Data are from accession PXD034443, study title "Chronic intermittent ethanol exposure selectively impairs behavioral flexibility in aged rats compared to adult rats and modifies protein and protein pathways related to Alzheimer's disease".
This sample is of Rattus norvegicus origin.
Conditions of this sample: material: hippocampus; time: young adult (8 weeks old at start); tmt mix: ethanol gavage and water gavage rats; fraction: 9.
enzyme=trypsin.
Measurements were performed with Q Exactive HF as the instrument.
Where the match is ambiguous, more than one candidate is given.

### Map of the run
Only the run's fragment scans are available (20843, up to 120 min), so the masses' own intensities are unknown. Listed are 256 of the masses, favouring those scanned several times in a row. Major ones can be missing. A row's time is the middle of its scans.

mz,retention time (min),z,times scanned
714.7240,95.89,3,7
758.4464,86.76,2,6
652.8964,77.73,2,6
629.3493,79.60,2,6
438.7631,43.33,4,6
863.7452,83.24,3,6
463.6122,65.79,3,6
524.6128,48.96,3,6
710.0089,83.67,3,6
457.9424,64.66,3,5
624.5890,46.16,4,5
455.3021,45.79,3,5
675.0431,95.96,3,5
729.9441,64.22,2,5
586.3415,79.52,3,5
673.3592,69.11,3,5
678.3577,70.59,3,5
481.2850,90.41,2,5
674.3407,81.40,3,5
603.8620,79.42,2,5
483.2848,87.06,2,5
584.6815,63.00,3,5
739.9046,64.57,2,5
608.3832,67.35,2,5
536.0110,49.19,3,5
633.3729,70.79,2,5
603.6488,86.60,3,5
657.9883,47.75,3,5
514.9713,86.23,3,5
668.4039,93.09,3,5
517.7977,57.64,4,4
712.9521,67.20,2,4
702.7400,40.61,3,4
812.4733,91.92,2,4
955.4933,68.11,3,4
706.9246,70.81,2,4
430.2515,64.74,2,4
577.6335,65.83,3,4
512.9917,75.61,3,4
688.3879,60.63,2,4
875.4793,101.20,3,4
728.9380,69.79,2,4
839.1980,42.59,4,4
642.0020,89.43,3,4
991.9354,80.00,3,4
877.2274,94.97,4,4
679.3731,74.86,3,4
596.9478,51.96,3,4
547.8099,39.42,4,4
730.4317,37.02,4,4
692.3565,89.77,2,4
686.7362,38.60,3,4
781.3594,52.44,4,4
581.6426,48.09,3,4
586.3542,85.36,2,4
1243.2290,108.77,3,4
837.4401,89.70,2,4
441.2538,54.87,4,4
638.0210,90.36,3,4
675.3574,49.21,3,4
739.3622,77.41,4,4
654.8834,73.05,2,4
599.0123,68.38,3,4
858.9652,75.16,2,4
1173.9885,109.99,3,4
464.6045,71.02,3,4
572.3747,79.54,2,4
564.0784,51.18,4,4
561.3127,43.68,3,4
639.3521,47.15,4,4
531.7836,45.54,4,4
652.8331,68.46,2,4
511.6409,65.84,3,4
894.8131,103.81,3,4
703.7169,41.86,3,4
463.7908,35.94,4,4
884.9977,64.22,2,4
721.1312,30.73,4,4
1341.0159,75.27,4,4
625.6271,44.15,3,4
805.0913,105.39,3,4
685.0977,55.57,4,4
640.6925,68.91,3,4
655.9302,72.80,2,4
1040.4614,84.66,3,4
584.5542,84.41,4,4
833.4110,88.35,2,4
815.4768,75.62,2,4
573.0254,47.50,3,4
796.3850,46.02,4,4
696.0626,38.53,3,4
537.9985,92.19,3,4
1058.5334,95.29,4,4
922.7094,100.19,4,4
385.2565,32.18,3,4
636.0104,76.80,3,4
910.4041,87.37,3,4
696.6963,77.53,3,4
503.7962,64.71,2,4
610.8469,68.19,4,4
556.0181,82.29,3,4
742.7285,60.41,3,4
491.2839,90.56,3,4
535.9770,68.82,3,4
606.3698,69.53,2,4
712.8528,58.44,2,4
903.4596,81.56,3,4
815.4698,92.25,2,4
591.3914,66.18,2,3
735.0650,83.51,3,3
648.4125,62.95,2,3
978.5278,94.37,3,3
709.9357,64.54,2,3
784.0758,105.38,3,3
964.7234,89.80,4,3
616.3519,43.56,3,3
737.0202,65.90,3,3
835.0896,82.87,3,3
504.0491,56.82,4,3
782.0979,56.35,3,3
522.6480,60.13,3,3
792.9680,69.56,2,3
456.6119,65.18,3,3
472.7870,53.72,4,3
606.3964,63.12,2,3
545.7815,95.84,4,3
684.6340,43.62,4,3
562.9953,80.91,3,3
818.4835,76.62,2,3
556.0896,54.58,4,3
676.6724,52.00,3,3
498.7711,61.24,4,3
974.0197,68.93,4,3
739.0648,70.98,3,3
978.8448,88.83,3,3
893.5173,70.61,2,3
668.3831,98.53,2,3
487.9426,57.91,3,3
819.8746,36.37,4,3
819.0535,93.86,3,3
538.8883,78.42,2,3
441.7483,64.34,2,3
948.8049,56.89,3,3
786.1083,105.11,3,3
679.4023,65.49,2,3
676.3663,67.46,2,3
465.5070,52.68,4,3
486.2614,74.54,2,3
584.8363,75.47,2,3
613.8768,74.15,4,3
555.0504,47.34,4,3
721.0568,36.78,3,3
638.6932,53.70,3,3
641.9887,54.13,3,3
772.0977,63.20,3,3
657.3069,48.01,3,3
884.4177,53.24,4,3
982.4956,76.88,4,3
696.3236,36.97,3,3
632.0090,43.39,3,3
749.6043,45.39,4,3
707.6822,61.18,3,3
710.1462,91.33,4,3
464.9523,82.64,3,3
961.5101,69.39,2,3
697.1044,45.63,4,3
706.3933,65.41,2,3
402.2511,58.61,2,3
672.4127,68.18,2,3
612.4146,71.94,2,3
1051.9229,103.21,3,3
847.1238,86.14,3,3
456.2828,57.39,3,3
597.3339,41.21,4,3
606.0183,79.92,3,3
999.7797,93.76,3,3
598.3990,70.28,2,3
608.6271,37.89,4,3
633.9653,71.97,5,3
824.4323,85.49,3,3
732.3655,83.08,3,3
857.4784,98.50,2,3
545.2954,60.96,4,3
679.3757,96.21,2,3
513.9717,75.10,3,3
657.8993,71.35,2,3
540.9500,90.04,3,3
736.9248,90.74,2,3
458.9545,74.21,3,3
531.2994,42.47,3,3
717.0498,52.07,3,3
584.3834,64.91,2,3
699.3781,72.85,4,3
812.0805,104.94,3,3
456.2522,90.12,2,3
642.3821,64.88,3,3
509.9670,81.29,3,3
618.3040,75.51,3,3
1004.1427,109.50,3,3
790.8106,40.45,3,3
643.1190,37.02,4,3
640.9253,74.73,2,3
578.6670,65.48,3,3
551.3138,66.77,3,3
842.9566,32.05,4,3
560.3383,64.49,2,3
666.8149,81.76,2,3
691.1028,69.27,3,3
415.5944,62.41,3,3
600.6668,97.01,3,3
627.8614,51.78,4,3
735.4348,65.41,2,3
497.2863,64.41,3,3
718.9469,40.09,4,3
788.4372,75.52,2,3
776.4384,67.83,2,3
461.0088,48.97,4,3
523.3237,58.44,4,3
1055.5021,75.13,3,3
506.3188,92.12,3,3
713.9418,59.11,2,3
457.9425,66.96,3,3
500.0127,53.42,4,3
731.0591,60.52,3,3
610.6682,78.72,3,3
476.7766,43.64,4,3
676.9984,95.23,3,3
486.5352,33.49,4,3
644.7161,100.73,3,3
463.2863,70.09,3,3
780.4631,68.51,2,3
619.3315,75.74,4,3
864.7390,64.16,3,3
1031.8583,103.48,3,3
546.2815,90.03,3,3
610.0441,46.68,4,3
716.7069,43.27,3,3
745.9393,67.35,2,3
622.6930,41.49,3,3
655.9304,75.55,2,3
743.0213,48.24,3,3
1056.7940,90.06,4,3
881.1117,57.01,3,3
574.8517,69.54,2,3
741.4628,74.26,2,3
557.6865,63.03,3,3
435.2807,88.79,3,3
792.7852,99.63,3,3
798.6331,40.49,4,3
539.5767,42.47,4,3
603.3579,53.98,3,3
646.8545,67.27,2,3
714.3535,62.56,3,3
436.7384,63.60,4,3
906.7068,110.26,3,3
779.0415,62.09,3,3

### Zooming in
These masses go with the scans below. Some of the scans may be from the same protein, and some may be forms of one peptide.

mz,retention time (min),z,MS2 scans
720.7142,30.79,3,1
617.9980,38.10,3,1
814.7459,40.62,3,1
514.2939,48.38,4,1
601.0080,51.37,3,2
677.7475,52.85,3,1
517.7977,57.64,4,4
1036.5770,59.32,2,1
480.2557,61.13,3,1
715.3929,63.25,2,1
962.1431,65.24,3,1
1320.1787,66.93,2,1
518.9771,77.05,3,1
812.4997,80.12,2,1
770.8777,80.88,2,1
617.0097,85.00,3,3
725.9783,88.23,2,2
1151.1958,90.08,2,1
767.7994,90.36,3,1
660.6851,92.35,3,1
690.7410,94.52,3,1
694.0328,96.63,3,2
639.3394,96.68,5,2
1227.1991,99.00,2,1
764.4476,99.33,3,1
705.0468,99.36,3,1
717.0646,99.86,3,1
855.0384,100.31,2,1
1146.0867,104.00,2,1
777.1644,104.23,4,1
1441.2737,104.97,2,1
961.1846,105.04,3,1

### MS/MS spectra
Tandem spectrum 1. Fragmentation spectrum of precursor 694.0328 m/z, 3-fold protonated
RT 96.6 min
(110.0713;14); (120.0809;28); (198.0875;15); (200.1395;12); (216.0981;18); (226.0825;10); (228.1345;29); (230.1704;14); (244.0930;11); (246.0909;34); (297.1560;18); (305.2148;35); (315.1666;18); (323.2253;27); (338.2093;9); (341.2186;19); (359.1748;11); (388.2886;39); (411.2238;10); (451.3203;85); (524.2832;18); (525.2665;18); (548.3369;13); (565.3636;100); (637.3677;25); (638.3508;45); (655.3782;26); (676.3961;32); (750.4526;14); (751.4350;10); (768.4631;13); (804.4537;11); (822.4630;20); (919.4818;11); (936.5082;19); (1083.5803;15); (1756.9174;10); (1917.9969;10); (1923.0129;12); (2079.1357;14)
Fragment annotation: {"y1+": 451.3203, "y2+": 565.3636, "y4+": 822.4630, "y5+": 936.5082, "b2+": 216.0981, "b3+": 315.1666, "b6+": 655.3782, "b7+": 768.4631, "y2-NH3+": 548.3369, "y3-NH3+": 676.3961, "y4-H2O+": 804.4537, "y5-NH3+": 919.4818, "b2-H2O+": 198.0875, "b3-H2O+": 297.1560, "b4-NH3+": 411.2238, "b5-H2O+": 524.2832, "b5-NH3+": 525.2665, "b6-H2O+": 637.3677, "b6-NH3+": 638.3508, "b7-H2O+": 750.4526, "b7-NH3+": 751.4350, "internal-LN-CO": 200.1395, "internal-NE-H2O": 226.0825, "internal-LN": 228.1345, "internal-NE": 244.0930, "internal-MN": 246.0909, "internal-LNI": 341.2186, "internal-IMN": 359.1748, "cleaved tag": 305.2148}
Interpretation: QSVLNIIMNMNEQNK[+304.2071] (confidence 99%)

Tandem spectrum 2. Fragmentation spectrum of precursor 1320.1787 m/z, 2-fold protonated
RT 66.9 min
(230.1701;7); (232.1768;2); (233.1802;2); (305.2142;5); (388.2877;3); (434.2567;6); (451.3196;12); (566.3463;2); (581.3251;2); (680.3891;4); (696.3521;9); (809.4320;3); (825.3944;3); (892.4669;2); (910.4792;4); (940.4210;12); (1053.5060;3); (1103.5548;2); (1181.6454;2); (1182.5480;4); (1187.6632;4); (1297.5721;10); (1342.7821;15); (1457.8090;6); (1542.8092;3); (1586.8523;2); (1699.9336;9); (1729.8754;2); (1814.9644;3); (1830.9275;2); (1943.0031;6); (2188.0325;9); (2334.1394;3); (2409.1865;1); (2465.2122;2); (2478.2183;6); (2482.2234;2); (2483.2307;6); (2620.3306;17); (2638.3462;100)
Fragment annotation: {"y1+": 451.3196, "y2+": 566.3463, "y3+": 680.3891, "y4+": 809.4320, "y5+": 910.4792, "y6+": 1342.7821, "y7+": 1457.8090, "y8+": 1586.8523, "y9+": 1699.9336, "y10+": 1814.9644, "y13++": 1103.5548, "b1+": 434.2567, "b2+": 581.3251, "b3+": 696.3521, "b4+": 825.3944, "b5+": 940.4210, "b6+": 1053.5060, "b7+": 1182.5480, "b8+": 1297.5721, "b9+": 1729.8754, "b10+": 1830.9275, "y5-H2O+": 892.4669, "cleaved tag": 305.2142}
Interpretation: [+304.2071]-EFDEDLEDK[+304.2071]TENDK[+304.2071] (confidence 99%)

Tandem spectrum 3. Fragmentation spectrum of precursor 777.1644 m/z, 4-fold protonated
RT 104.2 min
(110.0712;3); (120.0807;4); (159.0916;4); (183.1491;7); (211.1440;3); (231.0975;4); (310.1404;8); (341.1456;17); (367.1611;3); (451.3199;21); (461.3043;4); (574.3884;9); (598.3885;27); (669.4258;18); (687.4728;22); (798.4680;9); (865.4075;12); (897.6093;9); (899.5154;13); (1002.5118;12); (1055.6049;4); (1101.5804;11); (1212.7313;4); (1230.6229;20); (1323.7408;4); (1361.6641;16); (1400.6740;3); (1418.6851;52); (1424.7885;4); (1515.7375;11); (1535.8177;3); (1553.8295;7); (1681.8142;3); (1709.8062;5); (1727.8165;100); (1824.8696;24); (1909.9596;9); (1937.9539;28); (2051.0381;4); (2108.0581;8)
Fragment annotation: {"y1+": 451.3199, "y2+": 598.3885, "y3+": 669.4258, "y4+": 798.4680, "y5+": 899.5154, "y7+": 1055.6049, "b5+": 1002.5118, "b6+": 1101.5804, "b7+": 1230.6229, "b8+": 1361.6641, "b9+": 1418.6851, "b10+": 1515.7375, "b12+": 1727.8165, "b13+": 1824.8696, "b14+": 1937.9539, "b15+": 2051.0381, "b16+": 2108.0581, "b9-H2O+": 1400.6740, "b12-H2O+": 1709.8062, "a14+": 1909.9596, "internal-PI-CO": 183.1491, "internal-PI": 211.1440, "internal-TE": 231.0975, "internal-PPD": 310.1404, "internal-GPPD": 367.1611, "Imm-H": 110.0712, "Imm-F": 120.0807, "Imm-W": 159.0916}
Interpretation: [+304.2071]-SWWTHVEMGPPDPILGVTEAFK[+304.2071] (confidence 99%)

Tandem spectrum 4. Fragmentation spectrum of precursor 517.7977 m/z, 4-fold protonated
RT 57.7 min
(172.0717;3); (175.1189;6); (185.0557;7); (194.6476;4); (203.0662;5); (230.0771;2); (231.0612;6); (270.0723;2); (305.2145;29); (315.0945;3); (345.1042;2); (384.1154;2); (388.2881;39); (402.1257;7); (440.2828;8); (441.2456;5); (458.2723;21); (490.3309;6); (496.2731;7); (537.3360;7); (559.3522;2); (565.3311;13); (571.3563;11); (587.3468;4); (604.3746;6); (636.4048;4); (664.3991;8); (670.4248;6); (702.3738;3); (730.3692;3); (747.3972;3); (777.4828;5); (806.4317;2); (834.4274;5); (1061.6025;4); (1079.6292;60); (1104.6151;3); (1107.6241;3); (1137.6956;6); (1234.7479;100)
Fragment annotation: {"y1+": 175.1189, "y4+": 458.2723, "y5+": 571.3563, "y6+": 670.4248, "y4-NH3+": 441.2456, "cleaved tag": 305.2145}
Interpretation: [+304.2071]-DDNGK[+304.2071]PYVLPSVR (confidence 90%)

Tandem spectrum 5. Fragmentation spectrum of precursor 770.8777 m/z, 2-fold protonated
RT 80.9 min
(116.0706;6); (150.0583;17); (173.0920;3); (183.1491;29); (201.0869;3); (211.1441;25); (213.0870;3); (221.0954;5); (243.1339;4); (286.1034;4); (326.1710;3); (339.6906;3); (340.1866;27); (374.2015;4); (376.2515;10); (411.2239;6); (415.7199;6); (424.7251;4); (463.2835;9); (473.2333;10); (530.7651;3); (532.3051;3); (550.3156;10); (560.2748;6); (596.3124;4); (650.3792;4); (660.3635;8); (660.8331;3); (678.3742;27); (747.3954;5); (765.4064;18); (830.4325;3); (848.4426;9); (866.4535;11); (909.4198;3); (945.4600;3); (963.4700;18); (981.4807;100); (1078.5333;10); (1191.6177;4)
Fragment annotation: {"y1+": 150.0583, "y2+": 221.0954, "y5+": 560.2748, "b1+": 376.2515, "b2+": 463.2835, "b3+": 550.3156, "b4+": 678.3742, "b5+": 765.4064, "b6+": 866.4535, "b7+": 981.4807, "b8+": 1078.5333, "b9+": 1191.6177, "b3-H2O+": 532.3051, "b4-H2O+": 660.3635, "b5-H2O+": 747.3954, "b6-H2O+": 848.4426, "b7-H2O+": 963.4700, "a4+": 650.3792, "internal-EA-CO": 173.0920, "internal-PL-CO": 183.1491, "internal-EA": 201.0869, "internal-PL": 211.1441, "internal-DP": 213.0870, "internal-LE": 243.1339, "internal-DPL": 326.1710, "internal-PLE": 340.1866, "internal-PLEA": 411.2239}
Interpretation: [+304.2071]-ASSQSTDPLEAM (confidence 99%)

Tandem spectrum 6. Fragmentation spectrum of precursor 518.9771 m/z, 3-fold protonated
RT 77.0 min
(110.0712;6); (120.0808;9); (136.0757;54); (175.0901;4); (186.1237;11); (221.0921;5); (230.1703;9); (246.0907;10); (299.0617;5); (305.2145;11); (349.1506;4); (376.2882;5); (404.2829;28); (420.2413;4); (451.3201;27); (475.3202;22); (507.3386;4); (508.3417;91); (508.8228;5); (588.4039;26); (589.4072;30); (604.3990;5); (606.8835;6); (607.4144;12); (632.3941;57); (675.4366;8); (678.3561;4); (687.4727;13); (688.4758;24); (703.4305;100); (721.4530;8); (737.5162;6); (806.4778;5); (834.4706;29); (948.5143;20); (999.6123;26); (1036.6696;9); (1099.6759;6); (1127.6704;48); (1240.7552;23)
Fragment annotation: {"y1+": 451.3201, "y2+": 508.3417, "y3+": 607.4144, "y4+": 721.4530, "b1+": 404.2829, "b3+": 632.3941, "b4+": 703.4305, "b5+": 834.4706, "b6+": 948.5143, "a1+": 376.2882, "a3+": 604.3990, "a4+": 675.4366, "a5+": 806.4778, "internal-MN": 246.0907, "cleaved tag": 305.2145}
Interpretation: [+304.2071]-VN[+0.9840]LAMNVGK[+304.2071] (confidence 98%)

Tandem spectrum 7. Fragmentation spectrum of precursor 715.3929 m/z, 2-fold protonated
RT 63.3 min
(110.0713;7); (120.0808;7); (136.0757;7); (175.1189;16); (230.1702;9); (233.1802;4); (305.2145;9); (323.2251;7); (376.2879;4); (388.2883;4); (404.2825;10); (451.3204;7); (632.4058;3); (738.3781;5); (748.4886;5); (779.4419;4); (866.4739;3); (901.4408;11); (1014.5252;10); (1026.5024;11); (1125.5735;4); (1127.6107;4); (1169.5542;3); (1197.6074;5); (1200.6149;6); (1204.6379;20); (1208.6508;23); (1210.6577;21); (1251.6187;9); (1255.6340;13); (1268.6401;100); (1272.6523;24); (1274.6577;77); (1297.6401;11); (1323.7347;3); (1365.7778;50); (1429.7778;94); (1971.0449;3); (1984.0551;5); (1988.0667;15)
Fragment annotation: {"y1+": 175.1189, "y6+": 779.4419, "y7+": 866.4739, "y8+": 1026.5024, "b1+": 404.2825, "b4+": 738.3781, "b5+": 901.4408, "b6+": 1014.5252, "b7+": 1127.6107, "a1+": 376.2879, "precursor+": 1429.7778, "Imm-Y": 136.0757, "cleaved tag": 305.2145}
Interpretation: [+304.2071]-VC[+57.0215]SSYLLQR (confidence 90%)

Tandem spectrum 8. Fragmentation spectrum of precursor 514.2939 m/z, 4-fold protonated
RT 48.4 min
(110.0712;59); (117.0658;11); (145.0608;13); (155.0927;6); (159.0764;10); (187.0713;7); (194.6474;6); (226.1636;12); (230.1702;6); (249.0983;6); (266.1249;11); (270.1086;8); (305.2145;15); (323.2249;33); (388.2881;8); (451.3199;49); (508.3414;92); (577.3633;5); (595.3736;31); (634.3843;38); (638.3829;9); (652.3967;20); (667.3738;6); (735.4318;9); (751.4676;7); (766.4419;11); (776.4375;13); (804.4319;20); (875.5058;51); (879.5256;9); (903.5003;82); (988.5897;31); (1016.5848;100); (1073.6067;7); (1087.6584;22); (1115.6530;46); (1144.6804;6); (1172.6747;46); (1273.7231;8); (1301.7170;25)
Fragment annotation: {"y1+": 451.3199, "y1++": 226.1636, "y2+": 508.3414, "y3+": 595.3736, "y4+": 652.3967, "b4+": 804.4319, "b5+": 903.5003, "b6+": 1016.5848, "b7+": 1115.6530, "b8+": 1172.6747, "b9+": 1301.7170, "y3-H2O+": 577.3633, "y4-H2O+": 634.3843, "y5-H2O+": 735.4318, "a4+": 776.4375, "a5+": 875.5058, "a6+": 988.5897, "a7+": 1087.6584, "a8+": 1144.6804, "a9+": 1273.7231, "internal-GS-CO": 117.0658, "internal-GS": 145.0608, "internal-TG": 159.0764, "internal-GE": 187.0713, "Imm-H": 110.0712, "cleaved tag": 305.2145}
Interpretation: [+304.2071]-HQSFVLVGETGSGK[+304.2071] (confidence 99%)

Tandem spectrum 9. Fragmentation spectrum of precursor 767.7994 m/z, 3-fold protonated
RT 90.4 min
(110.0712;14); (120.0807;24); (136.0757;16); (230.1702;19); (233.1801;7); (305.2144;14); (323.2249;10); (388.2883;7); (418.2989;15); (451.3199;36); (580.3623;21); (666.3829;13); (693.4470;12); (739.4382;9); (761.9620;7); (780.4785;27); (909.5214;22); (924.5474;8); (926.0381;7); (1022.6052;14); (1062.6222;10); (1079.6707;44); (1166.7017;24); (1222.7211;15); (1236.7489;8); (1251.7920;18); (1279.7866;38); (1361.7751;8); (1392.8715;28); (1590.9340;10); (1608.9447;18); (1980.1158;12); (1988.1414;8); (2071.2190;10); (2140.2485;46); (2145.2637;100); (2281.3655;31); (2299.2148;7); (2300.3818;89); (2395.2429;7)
Fragment annotation: {"y1+": 451.3199, "y2+": 580.3623, "y3+": 693.4470, "y4+": 780.4785, "y5+": 909.5214, "y6+": 1022.6052, "y8+": 1222.7211, "b4+": 1079.6707, "b5+": 1166.7017, "b6+": 1279.7866, "b7+": 1392.8715, "b9+": 1608.9447, "b11++": 926.0381, "b9-H2O+": 1590.9340, "a6+": 1251.7920, "cleaved tag": 305.2144}
Interpretation: [+304.2071]-QK[+304.2071]VDSLLESLEK[+304.2071] (confidence 99%)

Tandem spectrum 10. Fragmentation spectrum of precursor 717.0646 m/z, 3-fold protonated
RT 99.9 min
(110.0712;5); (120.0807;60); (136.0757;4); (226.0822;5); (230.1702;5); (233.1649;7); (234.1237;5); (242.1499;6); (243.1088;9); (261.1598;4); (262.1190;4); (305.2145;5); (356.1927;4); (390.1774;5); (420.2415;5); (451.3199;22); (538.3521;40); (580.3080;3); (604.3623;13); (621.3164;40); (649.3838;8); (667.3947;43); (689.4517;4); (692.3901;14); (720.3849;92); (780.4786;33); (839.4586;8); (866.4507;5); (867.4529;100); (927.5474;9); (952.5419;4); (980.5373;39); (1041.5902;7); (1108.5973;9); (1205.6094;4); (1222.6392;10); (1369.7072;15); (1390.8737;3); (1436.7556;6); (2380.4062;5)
Fragment annotation: {"y1+": 451.3199, "y2+": 538.3521, "y3+": 667.3947, "y4+": 780.4786, "y5+": 927.5474, "y6+": 1041.5902, "b1+": 420.2415, "b3+": 621.3164, "b4+": 720.3849, "b5+": 867.4529, "b6+": 980.5373, "b7+": 1108.5973, "b8+": 1222.6392, "b9+": 1369.7072, "y3-H2O+": 649.3838, "b8-NH3+": 1205.6094, "a4+": 692.3901, "a5+": 839.4586, "a6+": 952.5419, "internal-FI-CO": 233.1649, "internal-NF-CO": 234.1237, "internal-IQ": 242.1499, "internal-QN": 243.1088, "internal-FI": 261.1598, "internal-NF": 262.1190, "internal-IQN": 356.1927, "internal-QNF": 390.1774, "Imm-F": 120.0807, "cleaved tag": 305.2145}
Interpretation: [+304.2071]-DSNVFIQNFLESK[+304.2071] (confidence 99%)

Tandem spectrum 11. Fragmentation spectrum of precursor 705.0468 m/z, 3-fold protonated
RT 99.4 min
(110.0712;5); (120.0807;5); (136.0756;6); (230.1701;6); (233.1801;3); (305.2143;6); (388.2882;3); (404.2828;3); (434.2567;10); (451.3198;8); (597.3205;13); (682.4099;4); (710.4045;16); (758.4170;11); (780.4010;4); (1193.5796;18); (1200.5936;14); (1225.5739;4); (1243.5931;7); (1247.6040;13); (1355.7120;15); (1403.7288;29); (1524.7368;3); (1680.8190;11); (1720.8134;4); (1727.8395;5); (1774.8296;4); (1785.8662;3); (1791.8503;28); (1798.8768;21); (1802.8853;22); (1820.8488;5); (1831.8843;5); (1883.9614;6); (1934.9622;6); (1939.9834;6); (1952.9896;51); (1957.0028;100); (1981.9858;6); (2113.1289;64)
Fragment annotation: {"y1+": 451.3198, "y3+": 758.4170, "y10+": 1403.7288, "b1+": 434.2567, "b2+": 597.3205, "b3+": 710.4045, "b10+": 1355.7120, "a3+": 682.4099, "precursor+": 2113.1289, "Imm-F": 120.0807, "Imm-Y": 136.0756, "cleaved tag": 305.2143}
Interpretation: [+304.2071]-EYLPIGGLADFC[+57.0215]K[+304.2071] with a sodium ion in place of a proton (+21.982 Da) (unlocalised) (confidence 90%)

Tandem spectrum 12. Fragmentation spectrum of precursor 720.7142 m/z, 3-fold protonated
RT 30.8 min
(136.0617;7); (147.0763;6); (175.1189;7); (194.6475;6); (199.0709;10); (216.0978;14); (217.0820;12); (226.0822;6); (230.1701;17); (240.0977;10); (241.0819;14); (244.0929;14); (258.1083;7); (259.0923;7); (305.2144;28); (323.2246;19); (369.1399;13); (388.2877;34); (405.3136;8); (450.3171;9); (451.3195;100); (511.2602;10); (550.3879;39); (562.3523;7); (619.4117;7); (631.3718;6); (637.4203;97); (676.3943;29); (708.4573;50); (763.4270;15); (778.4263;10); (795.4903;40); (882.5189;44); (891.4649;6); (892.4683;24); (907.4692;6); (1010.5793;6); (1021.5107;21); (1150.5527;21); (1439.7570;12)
Fragment annotation: {"y1+": 451.3195, "y2+": 550.3879, "y3+": 637.4203, "y4+": 708.4573, "y5+": 795.4903, "y6+": 882.5189, "y7+": 1010.5793, "b2+": 244.0929, "b3+": 676.3943, "b4+": 763.4270, "b5+": 892.4683, "b6+": 1021.5107, "b6++": 511.2602, "b7+": 1150.5527, "y3-H2O+": 619.4117, "b2-H2O+": 226.0822, "a2+": 216.0978, "internal-SE-H2O": 199.0709, "internal-SE": 217.0820, "internal-EQ-H2O": 240.0977, "internal-EE-H2O": 241.0819, "internal-EQ": 258.1083, "internal-EE": 259.0923, "internal-EK[+304.2071]": 562.3523, "internal-EK[+304.2071]SE": 778.4263, "cleaved tag": 305.2144}
Interpretation: NEK[+304.2071]SEEEQSSASVK[+304.2071] (confidence 99%)

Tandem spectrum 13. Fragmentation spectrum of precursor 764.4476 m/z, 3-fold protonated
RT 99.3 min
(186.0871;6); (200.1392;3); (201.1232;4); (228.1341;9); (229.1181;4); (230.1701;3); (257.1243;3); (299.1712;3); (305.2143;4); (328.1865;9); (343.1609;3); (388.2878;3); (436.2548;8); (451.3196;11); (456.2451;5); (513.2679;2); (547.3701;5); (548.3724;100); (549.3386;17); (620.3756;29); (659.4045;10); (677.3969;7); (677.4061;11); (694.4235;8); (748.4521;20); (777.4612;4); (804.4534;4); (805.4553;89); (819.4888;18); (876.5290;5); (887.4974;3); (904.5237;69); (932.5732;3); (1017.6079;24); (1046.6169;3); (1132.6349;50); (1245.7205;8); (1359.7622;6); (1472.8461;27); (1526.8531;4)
Fragment annotation: {"y1+": 451.3196, "y2+": 548.3724, "y4+": 748.4521, "y5+": 819.4888, "y6+": 932.5732, "y7+": 1046.6169, "b1+": 436.2548, "b2+": 549.3386, "b3+": 620.3756, "b4+": 677.3969, "b5+": 805.4553, "b6+": 904.5237, "b7+": 1017.6079, "b8+": 1132.6349, "b9+": 1245.7205, "b10+": 1359.7622, "b11+": 1472.8461, "y3-H2O+": 659.4045, "b6-NH3+": 887.4974, "b12-NH3+": 1526.8531, "a5+": 777.4612, "a6+": 876.5290, "internal-GQ": 186.0871, "internal-QV-CO": 200.1392, "internal-LD-CO": 201.1232, "internal-QV": 228.1341, "internal-LD": 229.1181, "internal-AGQ": 257.1243, "internal-NLA": 299.1712, "internal-VLD": 328.1865, "internal-DIN": 343.1609, "internal-QVLD": 456.2451, "cleaved tag": 305.2143}
Interpretation: [+304.2071]-MIAGQVLDINLAAEPK[+304.2071] (confidence 99%)

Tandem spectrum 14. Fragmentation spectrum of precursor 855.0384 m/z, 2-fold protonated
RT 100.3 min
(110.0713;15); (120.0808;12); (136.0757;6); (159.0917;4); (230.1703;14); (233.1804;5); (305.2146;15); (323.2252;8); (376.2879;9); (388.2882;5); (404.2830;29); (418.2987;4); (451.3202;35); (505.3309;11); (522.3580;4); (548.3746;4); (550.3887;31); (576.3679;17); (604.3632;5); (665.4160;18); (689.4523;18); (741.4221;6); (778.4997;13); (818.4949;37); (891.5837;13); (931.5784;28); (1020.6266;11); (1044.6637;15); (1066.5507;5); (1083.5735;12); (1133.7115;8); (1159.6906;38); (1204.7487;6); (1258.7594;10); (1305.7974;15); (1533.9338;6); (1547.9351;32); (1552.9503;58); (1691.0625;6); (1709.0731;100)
Fragment annotation: {"y1+": 451.3202, "y2+": 550.3887, "y3+": 665.4160, "y4+": 778.4997, "y5+": 891.5837, "y6+": 1020.6266, "y7+": 1133.7115, "y8+": 1204.7487, "y9+": 1305.7974, "b1+": 404.2830, "b2+": 505.3309, "b3+": 576.3679, "b4+": 689.4523, "b5+": 818.4949, "b6+": 931.5784, "b7+": 1044.6637, "b8+": 1159.6906, "b9+": 1258.7594, "a1+": 376.2879, "a3+": 548.3746, "precursor+": 1709.0731, "cleaved tag": 305.2146}
Interpretation: [+304.2071]-VTALELLDVK[+304.2071] (confidence 99%)

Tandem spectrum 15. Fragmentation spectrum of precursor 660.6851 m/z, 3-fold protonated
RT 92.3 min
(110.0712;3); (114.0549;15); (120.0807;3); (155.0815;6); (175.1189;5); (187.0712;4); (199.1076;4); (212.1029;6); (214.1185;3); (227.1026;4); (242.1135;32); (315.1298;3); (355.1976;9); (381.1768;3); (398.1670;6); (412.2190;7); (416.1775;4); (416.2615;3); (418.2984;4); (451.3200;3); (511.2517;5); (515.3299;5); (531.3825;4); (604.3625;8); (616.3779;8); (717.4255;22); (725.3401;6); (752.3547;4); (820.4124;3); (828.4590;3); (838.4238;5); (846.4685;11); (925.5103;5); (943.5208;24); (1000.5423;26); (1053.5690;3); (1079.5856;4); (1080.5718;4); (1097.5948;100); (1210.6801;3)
Fragment annotation: {"y1+": 175.1189, "y3+": 416.2615, "y4+": 515.3299, "y5+": 616.3779, "y6+": 717.4255, "y7+": 846.4685, "y8+": 943.5208, "y9+": 1000.5423, "y10+": 1097.5948, "y11+": 1210.6801, "b1+": 114.0549, "b2+": 242.1135, "b3+": 355.1976, "b4+": 412.2190, "y7-H2O+": 828.4590, "y8-H2O+": 925.5103, "y10-H2O+": 1079.5856, "y10-NH3+": 1080.5718, "b7-H2O+": 752.3547, "a2+": 214.1185, "internal-PG": 155.0815, "internal-GE": 187.0712, "internal-PE-CO": 199.1076, "internal-PE": 227.1026, "internal-GEQ": 315.1298, "internal-PGPE": 381.1768, "internal-GEQT": 416.1775}
Interpretation: [+42.0106]-AQLGEQTLPGPETTVQIR (confidence 99%)

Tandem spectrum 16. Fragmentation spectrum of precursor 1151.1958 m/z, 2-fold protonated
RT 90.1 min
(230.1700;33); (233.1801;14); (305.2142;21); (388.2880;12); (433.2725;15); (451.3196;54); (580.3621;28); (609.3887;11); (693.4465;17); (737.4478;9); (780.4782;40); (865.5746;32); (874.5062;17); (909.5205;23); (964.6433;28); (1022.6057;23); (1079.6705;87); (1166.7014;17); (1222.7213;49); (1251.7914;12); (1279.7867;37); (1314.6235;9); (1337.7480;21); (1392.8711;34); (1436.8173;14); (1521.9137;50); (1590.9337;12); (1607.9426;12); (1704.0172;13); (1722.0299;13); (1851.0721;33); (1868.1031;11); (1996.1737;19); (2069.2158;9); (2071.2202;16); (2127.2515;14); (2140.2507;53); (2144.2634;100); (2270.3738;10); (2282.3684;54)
Same neutral mass as scan 9, in a different charge state and at about the same time. The peaks in common include scan 9's b7+, y1+, y2+, y3+, y4+, y5+, y6+ and y8+.
Fragment annotation: {"y1+": 451.3196, "y2+": 580.3621, "y3+": 693.4465, "y4+": 780.4782, "y5+": 909.5205, "y6+": 1022.6057, "y8+": 1222.7213, "y9+": 1337.7480, "y10+": 1436.8173, "b1+": 433.2725, "b2+": 865.5746, "b3+": 964.6433, "b4+": 1079.6705, "b5+": 1166.7014, "b6+": 1279.7867, "b7+": 1392.8711, "b8+": 1521.9137, "b10+": 1722.0299, "b11+": 1851.0721, "b9-H2O+": 1590.9337, "b10-H2O+": 1704.0172, "a6+": 1251.7914, "cleaved tag": 305.2142}
Interpretation: [+304.2071]-QK[+304.2071]VDSLLESLEK[+304.2071] (confidence 99%)

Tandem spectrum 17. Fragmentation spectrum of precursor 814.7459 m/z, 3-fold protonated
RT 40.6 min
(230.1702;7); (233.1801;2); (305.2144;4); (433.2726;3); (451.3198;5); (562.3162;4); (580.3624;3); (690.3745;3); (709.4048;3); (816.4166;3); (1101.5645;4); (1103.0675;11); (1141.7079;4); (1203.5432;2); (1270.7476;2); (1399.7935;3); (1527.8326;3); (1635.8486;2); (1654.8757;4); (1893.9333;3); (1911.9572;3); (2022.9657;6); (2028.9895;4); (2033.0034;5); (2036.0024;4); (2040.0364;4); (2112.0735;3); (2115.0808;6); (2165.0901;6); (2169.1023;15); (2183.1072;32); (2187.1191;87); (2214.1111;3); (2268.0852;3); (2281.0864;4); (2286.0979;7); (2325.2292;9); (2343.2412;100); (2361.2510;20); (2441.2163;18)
Fragment annotation: {"y1+": 451.3198, "y2+": 580.3624, "y3+": 709.4048, "y4+": 1141.7079, "y5+": 1270.7476, "y6+": 1399.7935, "b2+": 433.2726, "b3+": 562.3162, "b4+": 690.3745, "y9-H3PO4+": 1654.8757, "b6-H3PO4+": 816.4166, "b9-H3PO4+": 1203.5432, "b10-H3PO4+": 1635.8486, "b12-H3PO4+": 1893.9333, "cleaved tag": 305.2144}
Interpretation: [+304.2071]-GAEQGS[+79.9663]EEEK[+304.2071]EEK[+304.2071] (confidence 85%) / other (confidence 15%)

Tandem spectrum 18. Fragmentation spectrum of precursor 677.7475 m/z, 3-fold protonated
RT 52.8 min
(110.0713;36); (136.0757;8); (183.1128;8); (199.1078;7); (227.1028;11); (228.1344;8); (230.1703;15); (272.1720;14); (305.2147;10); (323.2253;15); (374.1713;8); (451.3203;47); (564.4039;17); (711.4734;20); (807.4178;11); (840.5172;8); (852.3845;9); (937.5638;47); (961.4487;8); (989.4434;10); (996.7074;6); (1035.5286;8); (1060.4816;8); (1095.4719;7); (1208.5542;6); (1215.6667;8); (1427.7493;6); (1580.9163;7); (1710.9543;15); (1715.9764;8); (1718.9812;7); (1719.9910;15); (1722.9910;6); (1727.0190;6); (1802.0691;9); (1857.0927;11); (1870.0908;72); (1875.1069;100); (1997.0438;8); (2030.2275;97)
Fragment annotation: {"y1+": 451.3203, "y3+": 996.7074, "b6+": 807.4178, "b8+": 1035.5286, "b10+": 1580.9163, "cleaved tag": 305.2147}
Interpretation: [+304.2071]-GSGTAEVELK[+304.2071]K[+304.2071] (confidence 90%)

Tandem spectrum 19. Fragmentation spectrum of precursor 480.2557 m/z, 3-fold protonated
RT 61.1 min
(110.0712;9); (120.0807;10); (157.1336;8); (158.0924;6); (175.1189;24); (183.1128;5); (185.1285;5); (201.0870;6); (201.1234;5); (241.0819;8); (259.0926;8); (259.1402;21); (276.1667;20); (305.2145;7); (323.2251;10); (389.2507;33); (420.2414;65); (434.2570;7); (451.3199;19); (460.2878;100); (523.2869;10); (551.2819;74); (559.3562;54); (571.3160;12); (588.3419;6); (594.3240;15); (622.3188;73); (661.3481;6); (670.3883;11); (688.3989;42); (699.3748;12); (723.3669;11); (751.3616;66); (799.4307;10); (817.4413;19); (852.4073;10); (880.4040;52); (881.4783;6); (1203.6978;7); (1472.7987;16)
Fragment annotation: {"y1+": 175.1189, "y2+": 276.1667, "y3+": 389.2507, "y4+": 460.2878, "y5+": 559.3562, "y6+": 688.3989, "y7+": 817.4413, "b1+": 420.2414, "b2+": 551.2819, "b3+": 622.3188, "b4+": 751.3616, "b5+": 880.4040, "y1-NH3+": 158.0924, "y2-NH3+": 259.1402, "y6-H2O+": 670.3883, "y7-H2O+": 799.4307, "a2+": 523.2869, "a3+": 594.3240, "a4+": 723.3669, "a5+": 852.4073, "internal-AI-CO": 157.1336, "internal-AI": 185.1285, "internal-AE": 201.0870, "internal-EE-H2O": 241.0819, "internal-EE": 259.0926, "cleaved tag": 305.2145}
Interpretation: [+304.2071]-DMAEEVAITR (confidence 99%)

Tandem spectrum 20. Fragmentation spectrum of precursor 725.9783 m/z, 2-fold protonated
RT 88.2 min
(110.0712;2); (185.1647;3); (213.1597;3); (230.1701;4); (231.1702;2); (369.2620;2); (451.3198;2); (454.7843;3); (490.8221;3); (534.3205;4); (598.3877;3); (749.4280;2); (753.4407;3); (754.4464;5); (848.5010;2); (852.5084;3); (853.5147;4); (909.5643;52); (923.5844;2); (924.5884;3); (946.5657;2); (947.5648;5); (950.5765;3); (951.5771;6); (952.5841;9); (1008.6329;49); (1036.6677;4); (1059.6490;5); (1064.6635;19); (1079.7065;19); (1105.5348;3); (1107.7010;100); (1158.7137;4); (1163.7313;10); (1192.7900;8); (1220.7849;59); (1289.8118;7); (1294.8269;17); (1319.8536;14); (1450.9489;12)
Fragment annotation: {"y2+": 231.1702, "b3+": 909.5643, "b4+": 1008.6329, "b5+": 1107.7010, "b6+": 1220.7849, "b7+": 1319.8536, "y2-H2O+": 213.1597, "a5+": 1079.7065, "a6+": 1192.7900, "precursor+": 1450.9489}
Interpretation: [+304.2071]-K[+304.2071]GDVVIVL (confidence 98%)

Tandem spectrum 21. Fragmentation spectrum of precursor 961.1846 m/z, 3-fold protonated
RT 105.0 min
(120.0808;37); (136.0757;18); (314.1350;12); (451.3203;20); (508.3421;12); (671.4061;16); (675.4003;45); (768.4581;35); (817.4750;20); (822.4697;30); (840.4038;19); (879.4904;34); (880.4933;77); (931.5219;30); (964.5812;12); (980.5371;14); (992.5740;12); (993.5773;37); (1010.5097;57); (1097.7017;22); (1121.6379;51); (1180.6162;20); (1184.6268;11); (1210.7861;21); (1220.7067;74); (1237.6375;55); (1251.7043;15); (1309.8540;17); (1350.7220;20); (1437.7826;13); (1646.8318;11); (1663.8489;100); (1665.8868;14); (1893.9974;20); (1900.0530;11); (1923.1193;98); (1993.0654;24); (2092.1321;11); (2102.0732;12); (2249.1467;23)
Fragment annotation: {"b4+": 675.4003, "b5+": 822.4697, "b6+": 879.4904, "b7+": 992.5740, "a7+": 964.5812, "Imm-F": 120.0808, "Imm-Y": 136.0757}
Interpretation: [+304.2071]-ELGAFGLQVPSELGGLGLSNTQYAR (confidence 60%) / other (confidence 40%)

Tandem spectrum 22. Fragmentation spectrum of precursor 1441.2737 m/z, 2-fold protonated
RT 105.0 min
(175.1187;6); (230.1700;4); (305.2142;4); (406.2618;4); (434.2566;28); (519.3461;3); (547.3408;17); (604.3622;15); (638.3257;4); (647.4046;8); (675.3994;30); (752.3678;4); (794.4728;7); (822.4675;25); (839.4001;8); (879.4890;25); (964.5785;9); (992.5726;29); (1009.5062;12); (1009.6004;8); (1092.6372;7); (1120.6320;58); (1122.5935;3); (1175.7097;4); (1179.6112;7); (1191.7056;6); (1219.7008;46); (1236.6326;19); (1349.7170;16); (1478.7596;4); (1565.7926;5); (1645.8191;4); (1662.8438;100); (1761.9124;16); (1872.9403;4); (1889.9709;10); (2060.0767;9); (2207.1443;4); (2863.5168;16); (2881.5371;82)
Fragment annotation: {"y1+": 175.1187, "y5+": 638.3257, "y6+": 752.3678, "y7+": 839.4001, "y9+": 1009.5062, "y10+": 1122.5935, "y11+": 1179.6112, "y12+": 1236.6326, "y13+": 1349.7170, "y14+": 1478.7596, "y15+": 1565.7926, "y16+": 1662.8438, "y17+": 1761.9124, "y18+": 1889.9709, "y20+": 2060.0767, "y21+": 2207.1443, "b1+": 434.2566, "b2+": 547.3408, "b3+": 604.3622, "b4+": 675.3994, "b5+": 822.4675, "b6+": 879.4890, "b7+": 992.5726, "b8+": 1120.6320, "b9+": 1219.7008, "y16-NH3+": 1645.8191, "y18-NH3+": 1872.9403, "a1+": 406.2618, "a2+": 519.3461, "a4+": 647.4046, "a5+": 794.4728, "a7+": 964.5785, "a8+": 1092.6372, "a9+": 1191.7056, "precursor+": 2881.5371, "cleaved tag": 305.2142}
Interpretation: [+304.2071]-ELGAFGLQVPSELGGLGLSNTQYAR (confidence 99%)

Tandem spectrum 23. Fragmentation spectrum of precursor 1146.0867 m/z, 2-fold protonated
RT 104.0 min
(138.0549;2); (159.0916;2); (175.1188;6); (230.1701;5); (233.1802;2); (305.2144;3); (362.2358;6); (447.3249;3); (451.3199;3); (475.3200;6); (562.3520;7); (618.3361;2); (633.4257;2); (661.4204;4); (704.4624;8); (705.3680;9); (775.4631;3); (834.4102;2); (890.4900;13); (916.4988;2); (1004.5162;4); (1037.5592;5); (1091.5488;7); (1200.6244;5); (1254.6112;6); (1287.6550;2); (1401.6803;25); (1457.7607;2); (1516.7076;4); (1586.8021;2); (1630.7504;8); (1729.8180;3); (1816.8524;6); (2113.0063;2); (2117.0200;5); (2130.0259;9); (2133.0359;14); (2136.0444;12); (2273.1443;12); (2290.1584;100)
Fragment annotation: {"y1+": 175.1188, "y5+": 618.3361, "y6+": 705.3680, "y7+": 834.4102, "y9+": 1004.5162, "y10+": 1091.5488, "y11+": 1254.6112, "y12+": 1401.6803, "y13+": 1516.7076, "y14+": 1630.7504, "y15+": 1729.8180, "y16+": 1816.8524, "b1+": 362.2358, "b2+": 475.3200, "b3+": 562.3520, "b4+": 661.4204, "b5+": 775.4631, "b6+": 890.4900, "b7+": 1037.5592, "b8+": 1200.6244, "b9+": 1287.6550, "b11+": 1457.7607, "b12+": 1586.8021, "a2+": 447.3249, "a4+": 633.4257, "Imm-W": 159.0916, "cleaved tag": 305.2144}
Interpretation: [+304.2071]-GLSVNDFYSGLESSGWLR (confidence 99%)

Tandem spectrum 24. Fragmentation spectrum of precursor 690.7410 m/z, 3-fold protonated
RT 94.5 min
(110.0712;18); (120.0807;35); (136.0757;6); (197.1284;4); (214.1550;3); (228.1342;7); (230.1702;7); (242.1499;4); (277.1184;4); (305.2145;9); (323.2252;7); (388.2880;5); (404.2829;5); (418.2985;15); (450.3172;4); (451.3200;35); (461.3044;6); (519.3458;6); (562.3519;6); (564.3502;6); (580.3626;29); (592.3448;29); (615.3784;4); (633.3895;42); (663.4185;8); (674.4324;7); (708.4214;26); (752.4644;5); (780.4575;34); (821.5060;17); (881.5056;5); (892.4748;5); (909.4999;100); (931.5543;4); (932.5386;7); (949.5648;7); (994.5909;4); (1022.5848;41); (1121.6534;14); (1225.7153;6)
Fragment annotation: {"y1+": 451.3200, "y2+": 580.3626, "y3+": 708.4214, "y4+": 821.5060, "y5+": 949.5648, "b1+": 418.2985, "b2+": 519.3458, "b3+": 633.3895, "b4+": 780.4575, "b5+": 909.4999, "b6+": 1022.5848, "b7+": 1121.6534, "y2-H2O+": 562.3519, "y5-H2O+": 931.5543, "y5-NH3+": 932.5386, "b3-H2O+": 615.3784, "b5-NH3+": 892.4748, "a4+": 752.4644, "a5+": 881.5056, "a6+": 994.5909, "internal-QL-CO": 214.1550, "internal-VQ": 228.1342, "internal-QL": 242.1499, "internal-FE": 277.1184, "Imm-F": 120.0807, "cleaved tag": 305.2145}
Interpretation: [+304.2071]-ITNFELVQLQEK[+304.2071] (confidence 99%)

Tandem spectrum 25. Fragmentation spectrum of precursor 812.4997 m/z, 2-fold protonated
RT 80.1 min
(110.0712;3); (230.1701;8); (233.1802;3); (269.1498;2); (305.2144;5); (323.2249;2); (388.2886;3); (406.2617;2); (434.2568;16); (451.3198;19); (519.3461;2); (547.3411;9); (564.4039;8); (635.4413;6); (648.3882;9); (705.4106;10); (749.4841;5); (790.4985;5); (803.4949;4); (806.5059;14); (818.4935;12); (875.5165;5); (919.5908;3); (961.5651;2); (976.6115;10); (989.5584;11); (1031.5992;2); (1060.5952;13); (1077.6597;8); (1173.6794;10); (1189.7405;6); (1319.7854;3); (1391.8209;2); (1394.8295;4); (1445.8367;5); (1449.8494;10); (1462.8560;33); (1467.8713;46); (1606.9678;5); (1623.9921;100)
Fragment annotation: {"y1+": 451.3198, "y2+": 564.4039, "y3+": 635.4413, "y4+": 749.4841, "y5+": 806.5059, "y6+": 919.5908, "y7+": 976.6115, "y8+": 1077.6597, "b1+": 434.2568, "b2+": 547.3411, "b3+": 648.3882, "b4+": 705.4106, "b5+": 818.4935, "b6+": 875.5165, "b7+": 989.5584, "b8+": 1060.5952, "b9+": 1173.6794, "a1+": 406.2617, "a2+": 519.3461, "a5+": 790.4985, "a7+": 961.5651, "precursor-H2O++": 803.4949, "precursor+": 1623.9921, "cleaved tag": 305.2144}
Interpretation: [+304.2071]-ELTGLGNALK[+304.2071] (confidence 99%)

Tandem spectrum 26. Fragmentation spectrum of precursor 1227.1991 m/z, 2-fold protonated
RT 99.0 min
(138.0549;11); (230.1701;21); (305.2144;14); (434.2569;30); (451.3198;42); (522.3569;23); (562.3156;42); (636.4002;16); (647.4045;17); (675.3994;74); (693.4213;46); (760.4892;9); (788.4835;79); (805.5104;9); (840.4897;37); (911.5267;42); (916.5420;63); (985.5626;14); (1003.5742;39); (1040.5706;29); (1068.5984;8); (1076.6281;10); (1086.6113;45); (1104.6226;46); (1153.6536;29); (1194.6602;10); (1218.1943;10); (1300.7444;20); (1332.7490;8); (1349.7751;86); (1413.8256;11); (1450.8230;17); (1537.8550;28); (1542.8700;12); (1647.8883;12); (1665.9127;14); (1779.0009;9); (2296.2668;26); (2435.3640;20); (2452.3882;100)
Fragment annotation: {"y1+": 451.3198, "y2+": 522.3569, "y3+": 636.4002, "y4+": 693.4213, "y5+": 840.4897, "y6+": 911.5267, "y7+": 1040.5706, "y8+": 1153.6536, "y10+": 1349.7751, "y11+": 1450.8230, "y12+": 1537.8550, "y13+": 1665.9127, "y14+": 1779.0009, "b1+": 434.2569, "b2+": 562.3156, "b3+": 675.3994, "b4+": 788.4835, "b5+": 916.5420, "b6+": 1003.5742, "b7+": 1104.6226, "b9+": 1300.7444, "b10+": 1413.8256, "b11+": 1542.8700, "y10-NH3+": 1332.7490, "y13-H2O+": 1647.8883, "b6-H2O+": 985.5626, "b7-H2O+": 1086.6113, "a3+": 647.4045, "a4+": 760.4892, "a7+": 1076.6281, "precursor-H2O++": 1218.1943, "cleaved tag": 305.2144}
Interpretation: [+304.2071]-EQLLQSTPVLEAFGNAK[+304.2071] (confidence 99%)

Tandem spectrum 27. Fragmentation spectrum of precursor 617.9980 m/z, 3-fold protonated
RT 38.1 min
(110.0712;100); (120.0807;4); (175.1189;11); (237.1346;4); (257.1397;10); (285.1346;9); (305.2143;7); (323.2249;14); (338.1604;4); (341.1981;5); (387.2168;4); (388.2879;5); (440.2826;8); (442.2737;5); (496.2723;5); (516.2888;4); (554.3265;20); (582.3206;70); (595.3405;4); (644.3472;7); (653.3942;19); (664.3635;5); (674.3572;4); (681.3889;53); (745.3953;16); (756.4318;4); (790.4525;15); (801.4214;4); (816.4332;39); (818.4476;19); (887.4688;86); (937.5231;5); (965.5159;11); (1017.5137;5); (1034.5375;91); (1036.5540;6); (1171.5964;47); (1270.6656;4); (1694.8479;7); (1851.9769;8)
Fragment annotation: {"y1+": 175.1189, "y4+": 516.2888, "y5+": 644.3472, "y6+": 745.3953, "y7+": 816.4332, "y8+": 887.4688, "y9+": 1034.5375, "y10+": 1171.5964, "y11+": 1270.6656, "b2+": 582.3206, "b3+": 681.3889, "b4+": 818.4476, "b5+": 965.5159, "b6+": 1036.5540, "y9-NH3+": 1017.5137, "b3-NH3+": 664.3635, "b4-NH3+": 801.4214, "a2+": 554.3265, "a3+": 653.3942, "a4+": 790.4525, "a5+": 937.5231, "precursor+": 1851.9769, "internal-VH": 237.1346, "internal-HF-CO": 257.1397, "internal-HF": 285.1346, "Imm-H": 110.0712, "Imm-F": 120.0807, "cleaved tag": 305.2143}
Interpretation: [+304.2071]-NYVHFAATQVQNR (confidence 99%)

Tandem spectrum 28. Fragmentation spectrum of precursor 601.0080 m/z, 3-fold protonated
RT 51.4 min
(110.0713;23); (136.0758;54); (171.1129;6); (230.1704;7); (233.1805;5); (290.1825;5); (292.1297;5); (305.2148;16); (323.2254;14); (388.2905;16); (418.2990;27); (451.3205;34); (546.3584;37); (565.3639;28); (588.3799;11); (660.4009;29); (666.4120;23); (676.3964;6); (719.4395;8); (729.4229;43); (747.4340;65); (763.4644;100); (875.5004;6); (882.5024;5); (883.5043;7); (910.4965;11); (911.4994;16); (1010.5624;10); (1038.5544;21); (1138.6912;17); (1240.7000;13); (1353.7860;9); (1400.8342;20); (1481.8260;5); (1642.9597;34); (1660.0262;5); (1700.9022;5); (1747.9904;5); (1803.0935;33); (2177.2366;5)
Fragment annotation: {"y1+": 451.3205, "y2+": 565.3639, "y3+": 666.4120, "y4+": 763.4644, "b1+": 418.2990, "b2+": 546.3584, "b3+": 660.4009, "b4+": 747.4340, "b5+": 910.4965, "b6+": 1038.5544, "b4-H2O+": 729.4229, "a4+": 719.4395, "a5+": 882.5024, "a6+": 1010.5624, "internal-YQ": 292.1297, "Imm-Y": 136.0758, "cleaved tag": 305.2148}
Interpretation: [+304.2071]-LQNSYQPTNK[+304.2071] (confidence 99%)

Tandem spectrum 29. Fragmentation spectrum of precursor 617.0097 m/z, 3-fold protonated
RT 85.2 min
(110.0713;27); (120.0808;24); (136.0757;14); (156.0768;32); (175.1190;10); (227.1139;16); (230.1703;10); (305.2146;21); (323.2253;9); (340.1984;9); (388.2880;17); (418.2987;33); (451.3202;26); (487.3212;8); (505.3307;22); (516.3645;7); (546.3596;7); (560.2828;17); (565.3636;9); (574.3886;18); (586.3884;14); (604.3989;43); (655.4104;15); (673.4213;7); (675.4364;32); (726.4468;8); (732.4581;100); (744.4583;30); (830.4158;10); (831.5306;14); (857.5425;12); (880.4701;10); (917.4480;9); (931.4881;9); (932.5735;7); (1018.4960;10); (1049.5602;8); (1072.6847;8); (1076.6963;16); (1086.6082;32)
Fragment annotation: {"y1+": 156.0768, "y2+": 227.1139, "y3+": 340.1984, "y5+": 560.2828, "y8+": 830.4158, "y9+": 917.4480, "y10+": 1018.4960, "b1+": 418.2987, "b2+": 505.3307, "b3+": 604.3989, "b4+": 675.4364, "b5+": 732.4581, "b6+": 831.5306, "b7+": 932.5735, "b2-H2O+": 487.3212, "b3-H2O+": 586.3884, "Imm-H": 110.0713, "Imm-Y": 136.0757, "cleaved tag": 305.2146}
Interpretation: [+304.2071]-ISVAGVTSGNVGYLAH (confidence 99%)

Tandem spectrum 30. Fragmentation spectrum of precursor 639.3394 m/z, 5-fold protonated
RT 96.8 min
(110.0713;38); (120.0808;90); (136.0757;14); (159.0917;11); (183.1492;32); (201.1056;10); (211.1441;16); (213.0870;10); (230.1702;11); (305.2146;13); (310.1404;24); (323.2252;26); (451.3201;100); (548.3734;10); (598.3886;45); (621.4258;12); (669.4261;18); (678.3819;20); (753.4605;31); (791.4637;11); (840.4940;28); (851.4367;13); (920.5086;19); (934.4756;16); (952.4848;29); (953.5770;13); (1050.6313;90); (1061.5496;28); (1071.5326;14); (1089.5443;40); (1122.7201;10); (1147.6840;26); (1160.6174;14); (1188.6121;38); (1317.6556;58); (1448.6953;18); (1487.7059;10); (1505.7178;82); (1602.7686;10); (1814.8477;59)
Relative to scan 3, the neutral mass is about 87.03 Da heavier. Shared peaks include that scan's y1+, y2+ and y3+. Moved by the same mass: that scan's b5+ to 1089.5443 (b6+ here), b6+ to 1188.6121 (b7+ here), b7+ to 1317.6556 (b8+ here), b8+ to 1448.6953 (b9+ here), b9+ to 1505.7178 (b10+ here).
Fragment annotation: {"y1+": 451.3201, "y2+": 598.3886, "y3+": 669.4261, "y22+++": 934.4756, "b4+": 851.4367, "b5+": 952.4848, "b6+": 1089.5443, "b7+": 1188.6121, "b8+": 1317.6556, "b9+": 1448.6953, "b10+": 1505.7178, "b11+": 1602.7686, "b13+": 1814.8477, "b6-H2O+": 1071.5326, "b10-H2O+": 1487.7059, "a6+": 1061.5496, "a7+": 1160.6174, "internal-PI-CO": 183.1492, "internal-PI": 211.1441, "internal-PD": 213.0870, "internal-PPD": 310.1404, "Imm-H": 110.0713, "Imm-F": 120.0808, "Imm-W": 159.0917, "cleaved tag": 305.2146}
Interpretation: [+304.2071]-SSWWTHVEMGPPDPILGVTEAFK[+304.2071] (confidence 99%)

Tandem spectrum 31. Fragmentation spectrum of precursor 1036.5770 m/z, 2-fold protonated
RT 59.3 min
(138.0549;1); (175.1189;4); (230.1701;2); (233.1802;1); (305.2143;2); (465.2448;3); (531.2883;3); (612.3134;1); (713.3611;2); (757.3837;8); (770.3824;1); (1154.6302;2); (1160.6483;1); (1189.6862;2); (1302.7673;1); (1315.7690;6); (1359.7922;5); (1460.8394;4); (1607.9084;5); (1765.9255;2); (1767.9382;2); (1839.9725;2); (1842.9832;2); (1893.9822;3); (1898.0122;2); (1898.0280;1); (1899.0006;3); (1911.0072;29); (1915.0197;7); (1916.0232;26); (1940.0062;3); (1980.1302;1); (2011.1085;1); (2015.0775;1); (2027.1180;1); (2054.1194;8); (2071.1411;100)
Fragment annotation: {"y1+": 175.1189, "y4+": 531.2883, "y6+": 757.3837, "y7+": 1189.6862, "y8+": 1302.7673, "y9+": 1359.7922, "y10+": 1460.8394, "y11+": 1607.9084, "b1+": 465.2448, "b2+": 612.3134, "b3+": 713.3611, "b4+": 770.3824, "b6+": 1315.7690, "b11+": 1898.0280, "cleaved tag": 305.2143}
Interpretation: [+304.2071]-C[+57.0215]FTGLK[+304.2071]PEQVER (confidence 99%)

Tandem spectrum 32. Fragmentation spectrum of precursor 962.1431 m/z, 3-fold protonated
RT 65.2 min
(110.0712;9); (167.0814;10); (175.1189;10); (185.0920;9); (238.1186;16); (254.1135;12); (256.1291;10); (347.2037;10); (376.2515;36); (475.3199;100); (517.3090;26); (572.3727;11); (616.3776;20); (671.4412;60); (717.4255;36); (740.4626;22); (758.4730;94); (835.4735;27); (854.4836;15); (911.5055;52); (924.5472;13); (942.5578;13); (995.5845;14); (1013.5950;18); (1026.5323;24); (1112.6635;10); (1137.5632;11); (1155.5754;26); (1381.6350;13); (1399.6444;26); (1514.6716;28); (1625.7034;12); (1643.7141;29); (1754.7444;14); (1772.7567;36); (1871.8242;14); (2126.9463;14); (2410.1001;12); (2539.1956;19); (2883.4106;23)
Fragment annotation: {"y1+": 175.1189, "y3+": 347.2037, "y5+": 517.3090, "y6+": 616.3776, "y7+": 717.4255, "y8+": 854.4836, "y9+": 911.5055, "y10+": 1026.5323, "y11+": 1155.5754, "y13+": 1399.6444, "y14+": 1514.6716, "y15+": 1643.7141, "y16+": 1772.7567, "y17+": 1871.8242, "y20+": 2126.9463, "y23+": 2410.1001, "b1+": 376.2515, "b2+": 475.3199, "b3+": 572.3727, "b4+": 671.4412, "b5+": 758.4730, "b7+": 942.5578, "b8+": 1013.5950, "b9+": 1112.6635, "y11-H2O+": 1137.5632, "y13-H2O+": 1381.6350, "y15-H2O+": 1625.7034, "y16-H2O+": 1754.7444, "b5-H2O+": 740.4626, "b7-H2O+": 924.5472, "b8-H2O+": 995.5845, "internal-SP-H2O": 167.0814, "internal-SP": 185.0920, "internal-PSA-H2O": 238.1186, "internal-PSA": 256.1291, "Imm-H": 110.0712}
Interpretation: [+304.2071]-AVPVSPSAVEEDEDEDGHTVVATAR (confidence 99%)

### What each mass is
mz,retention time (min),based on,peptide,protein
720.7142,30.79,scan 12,NEK[+304.2071]SEEEQSSASVK[+304.2071],Hnrnpc
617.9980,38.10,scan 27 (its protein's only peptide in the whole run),[+304.2071]-NYVHFAATQVQNR,Trim33 (rests on one peptide)
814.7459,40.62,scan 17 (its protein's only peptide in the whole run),[+304.2071]-GAEQGS[+79.9663]EEEK[+304.2071]EEK[+304.2071],Abcf1 (rests on one peptide)
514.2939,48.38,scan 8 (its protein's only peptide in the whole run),[+304.2071]-HQSFVLVGETGSGK[+304.2071],Dhx15 (rests on one peptide)
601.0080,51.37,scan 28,[+304.2071]-LQNSYQPTNK[+304.2071],Ddx46
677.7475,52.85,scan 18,[+304.2071]-GSGTAEVELK[+304.2071]K[+304.2071],Pkm
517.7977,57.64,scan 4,[+304.2071]-DDNGK[+304.2071]PYVLPSVR,Got2
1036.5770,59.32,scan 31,[+304.2071]-C[+57.0215]FTGLK[+304.2071]PEQVER,Got2
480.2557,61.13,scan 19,[+304.2071]-DMAEEVAITR,Ogdh
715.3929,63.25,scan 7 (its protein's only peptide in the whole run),[+304.2071]-VC[+57.0215]SSYLLQR,Kndc1 (rests on one peptide)
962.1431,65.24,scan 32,[+304.2071]-AVPVSPSAVEEDEDEDGHTVVATAR,Tjp1
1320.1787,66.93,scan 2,[+304.2071]-EFDEDLEDK[+304.2071]TENDK[+304.2071],Septin3
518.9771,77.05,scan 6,[+304.2071]-VN[+0.9840]LAMNVGK[+304.2071],Pkm
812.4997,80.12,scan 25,[+304.2071]-ELTGLGNALK[+304.2071],Acadvl
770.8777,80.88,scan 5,[+304.2071]-ASSQSTDPLEAM,Pkm
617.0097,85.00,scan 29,[+304.2071]-ISVAGVTSGNVGYLAH,Got2
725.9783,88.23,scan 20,[+304.2071]-K[+304.2071]GDVVIVL,Pkm
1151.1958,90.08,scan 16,[+304.2071]-QK[+304.2071]VDSLLESLEK[+304.2071],Hnrnpc
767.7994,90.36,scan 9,[+304.2071]-QK[+304.2071]VDSLLESLEK[+304.2071],Hnrnpc
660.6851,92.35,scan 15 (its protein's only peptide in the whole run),[+42.0106]-AQLGEQTLPGPETTVQIR,Larp6 (rests on one peptide)
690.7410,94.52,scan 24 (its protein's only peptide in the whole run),[+304.2071]-ITNFELVQLQEK[+304.2071],Ric3 (rests on one peptide)
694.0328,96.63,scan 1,QSVLNIIMNMNEQNK[+304.2071],Mtmr6
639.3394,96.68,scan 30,[+304.2071]-SSWWTHVEMGPPDPILGVTEAFK[+304.2071],Got2
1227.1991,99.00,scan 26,[+304.2071]-EQLLQSTPVLEAFGNAK[+304.2071],Myo1b
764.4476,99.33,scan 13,[+304.2071]-MIAGQVLDINLAAEPK[+304.2071],Hnrnpc
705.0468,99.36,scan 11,[+304.2071]-EYLPIGGLADFC[+57.0215]K[+304.2071] with a sodium ion in place of a proton (+21.982 Da) (unlocalised),Got2
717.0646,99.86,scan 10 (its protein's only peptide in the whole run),[+304.2071]-DSNVFIQNFLESK[+304.2071],Slitrk4 (rests on one peptide)
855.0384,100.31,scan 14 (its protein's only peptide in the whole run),[+304.2071]-VTALELLDVK[+304.2071],Unc80 (rests on one peptide)
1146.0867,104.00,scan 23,[+304.2071]-GLSVNDFYSGLESSGWLR,Mtmr6
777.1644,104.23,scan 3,[+304.2071]-SWWTHVEMGPPDPILGVTEAFK[+304.2071],Got2
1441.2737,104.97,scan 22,[+304.2071]-ELGAFGLQVPSELGGLGLSNTQYAR,Acadvl
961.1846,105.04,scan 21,[+304.2071]-ELGAFGLQVPSELGGLGLSNTQYAR (uncertain),"Acadvl, if the peptide is right"

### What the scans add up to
- Scans 1 and 23: 2 peptides of Phosphatidylinositol-3,5-bisphosphate 3-phosphatase MTMR6 (Mtmr6, A0A0G2JXT6). These scans cover residues 330-347 and 548-562 of its 655 residues.
- Scans 3, 4, 11, 29, 30 and 31: 6 peptides of Aspartate aminotransferase, mitochondrial (Got2, P00507). These scans cover residues 30-52, 69-81, 95-107, 382-393 and 408-423 of its 430 residues.
- Scans 5, 6, 18 and 20: 4 peptides of Pyruvate kinase PKM (Pkm, P11980). These scans cover residues 126-136, 401-412, 490-498 and 505-512 of its 531 residues.
- Scans 9, 12, 13 and 16: 3 peptides of Heterogeneous nuclear ribonucleoprotein C (Hnrnpc, G3V9R8). These scans cover residues 74-89, 191-202 and 223-236 of its 298 residues.
- Scans 22 and 25: 2 peptides of Very long-chain specific acyl-CoA dehydrogenase, mitochondrial (Acadvl, P45953). These scans cover residues 138-162 and 483-492 of its 655 residues. Scan 21 may belong here too.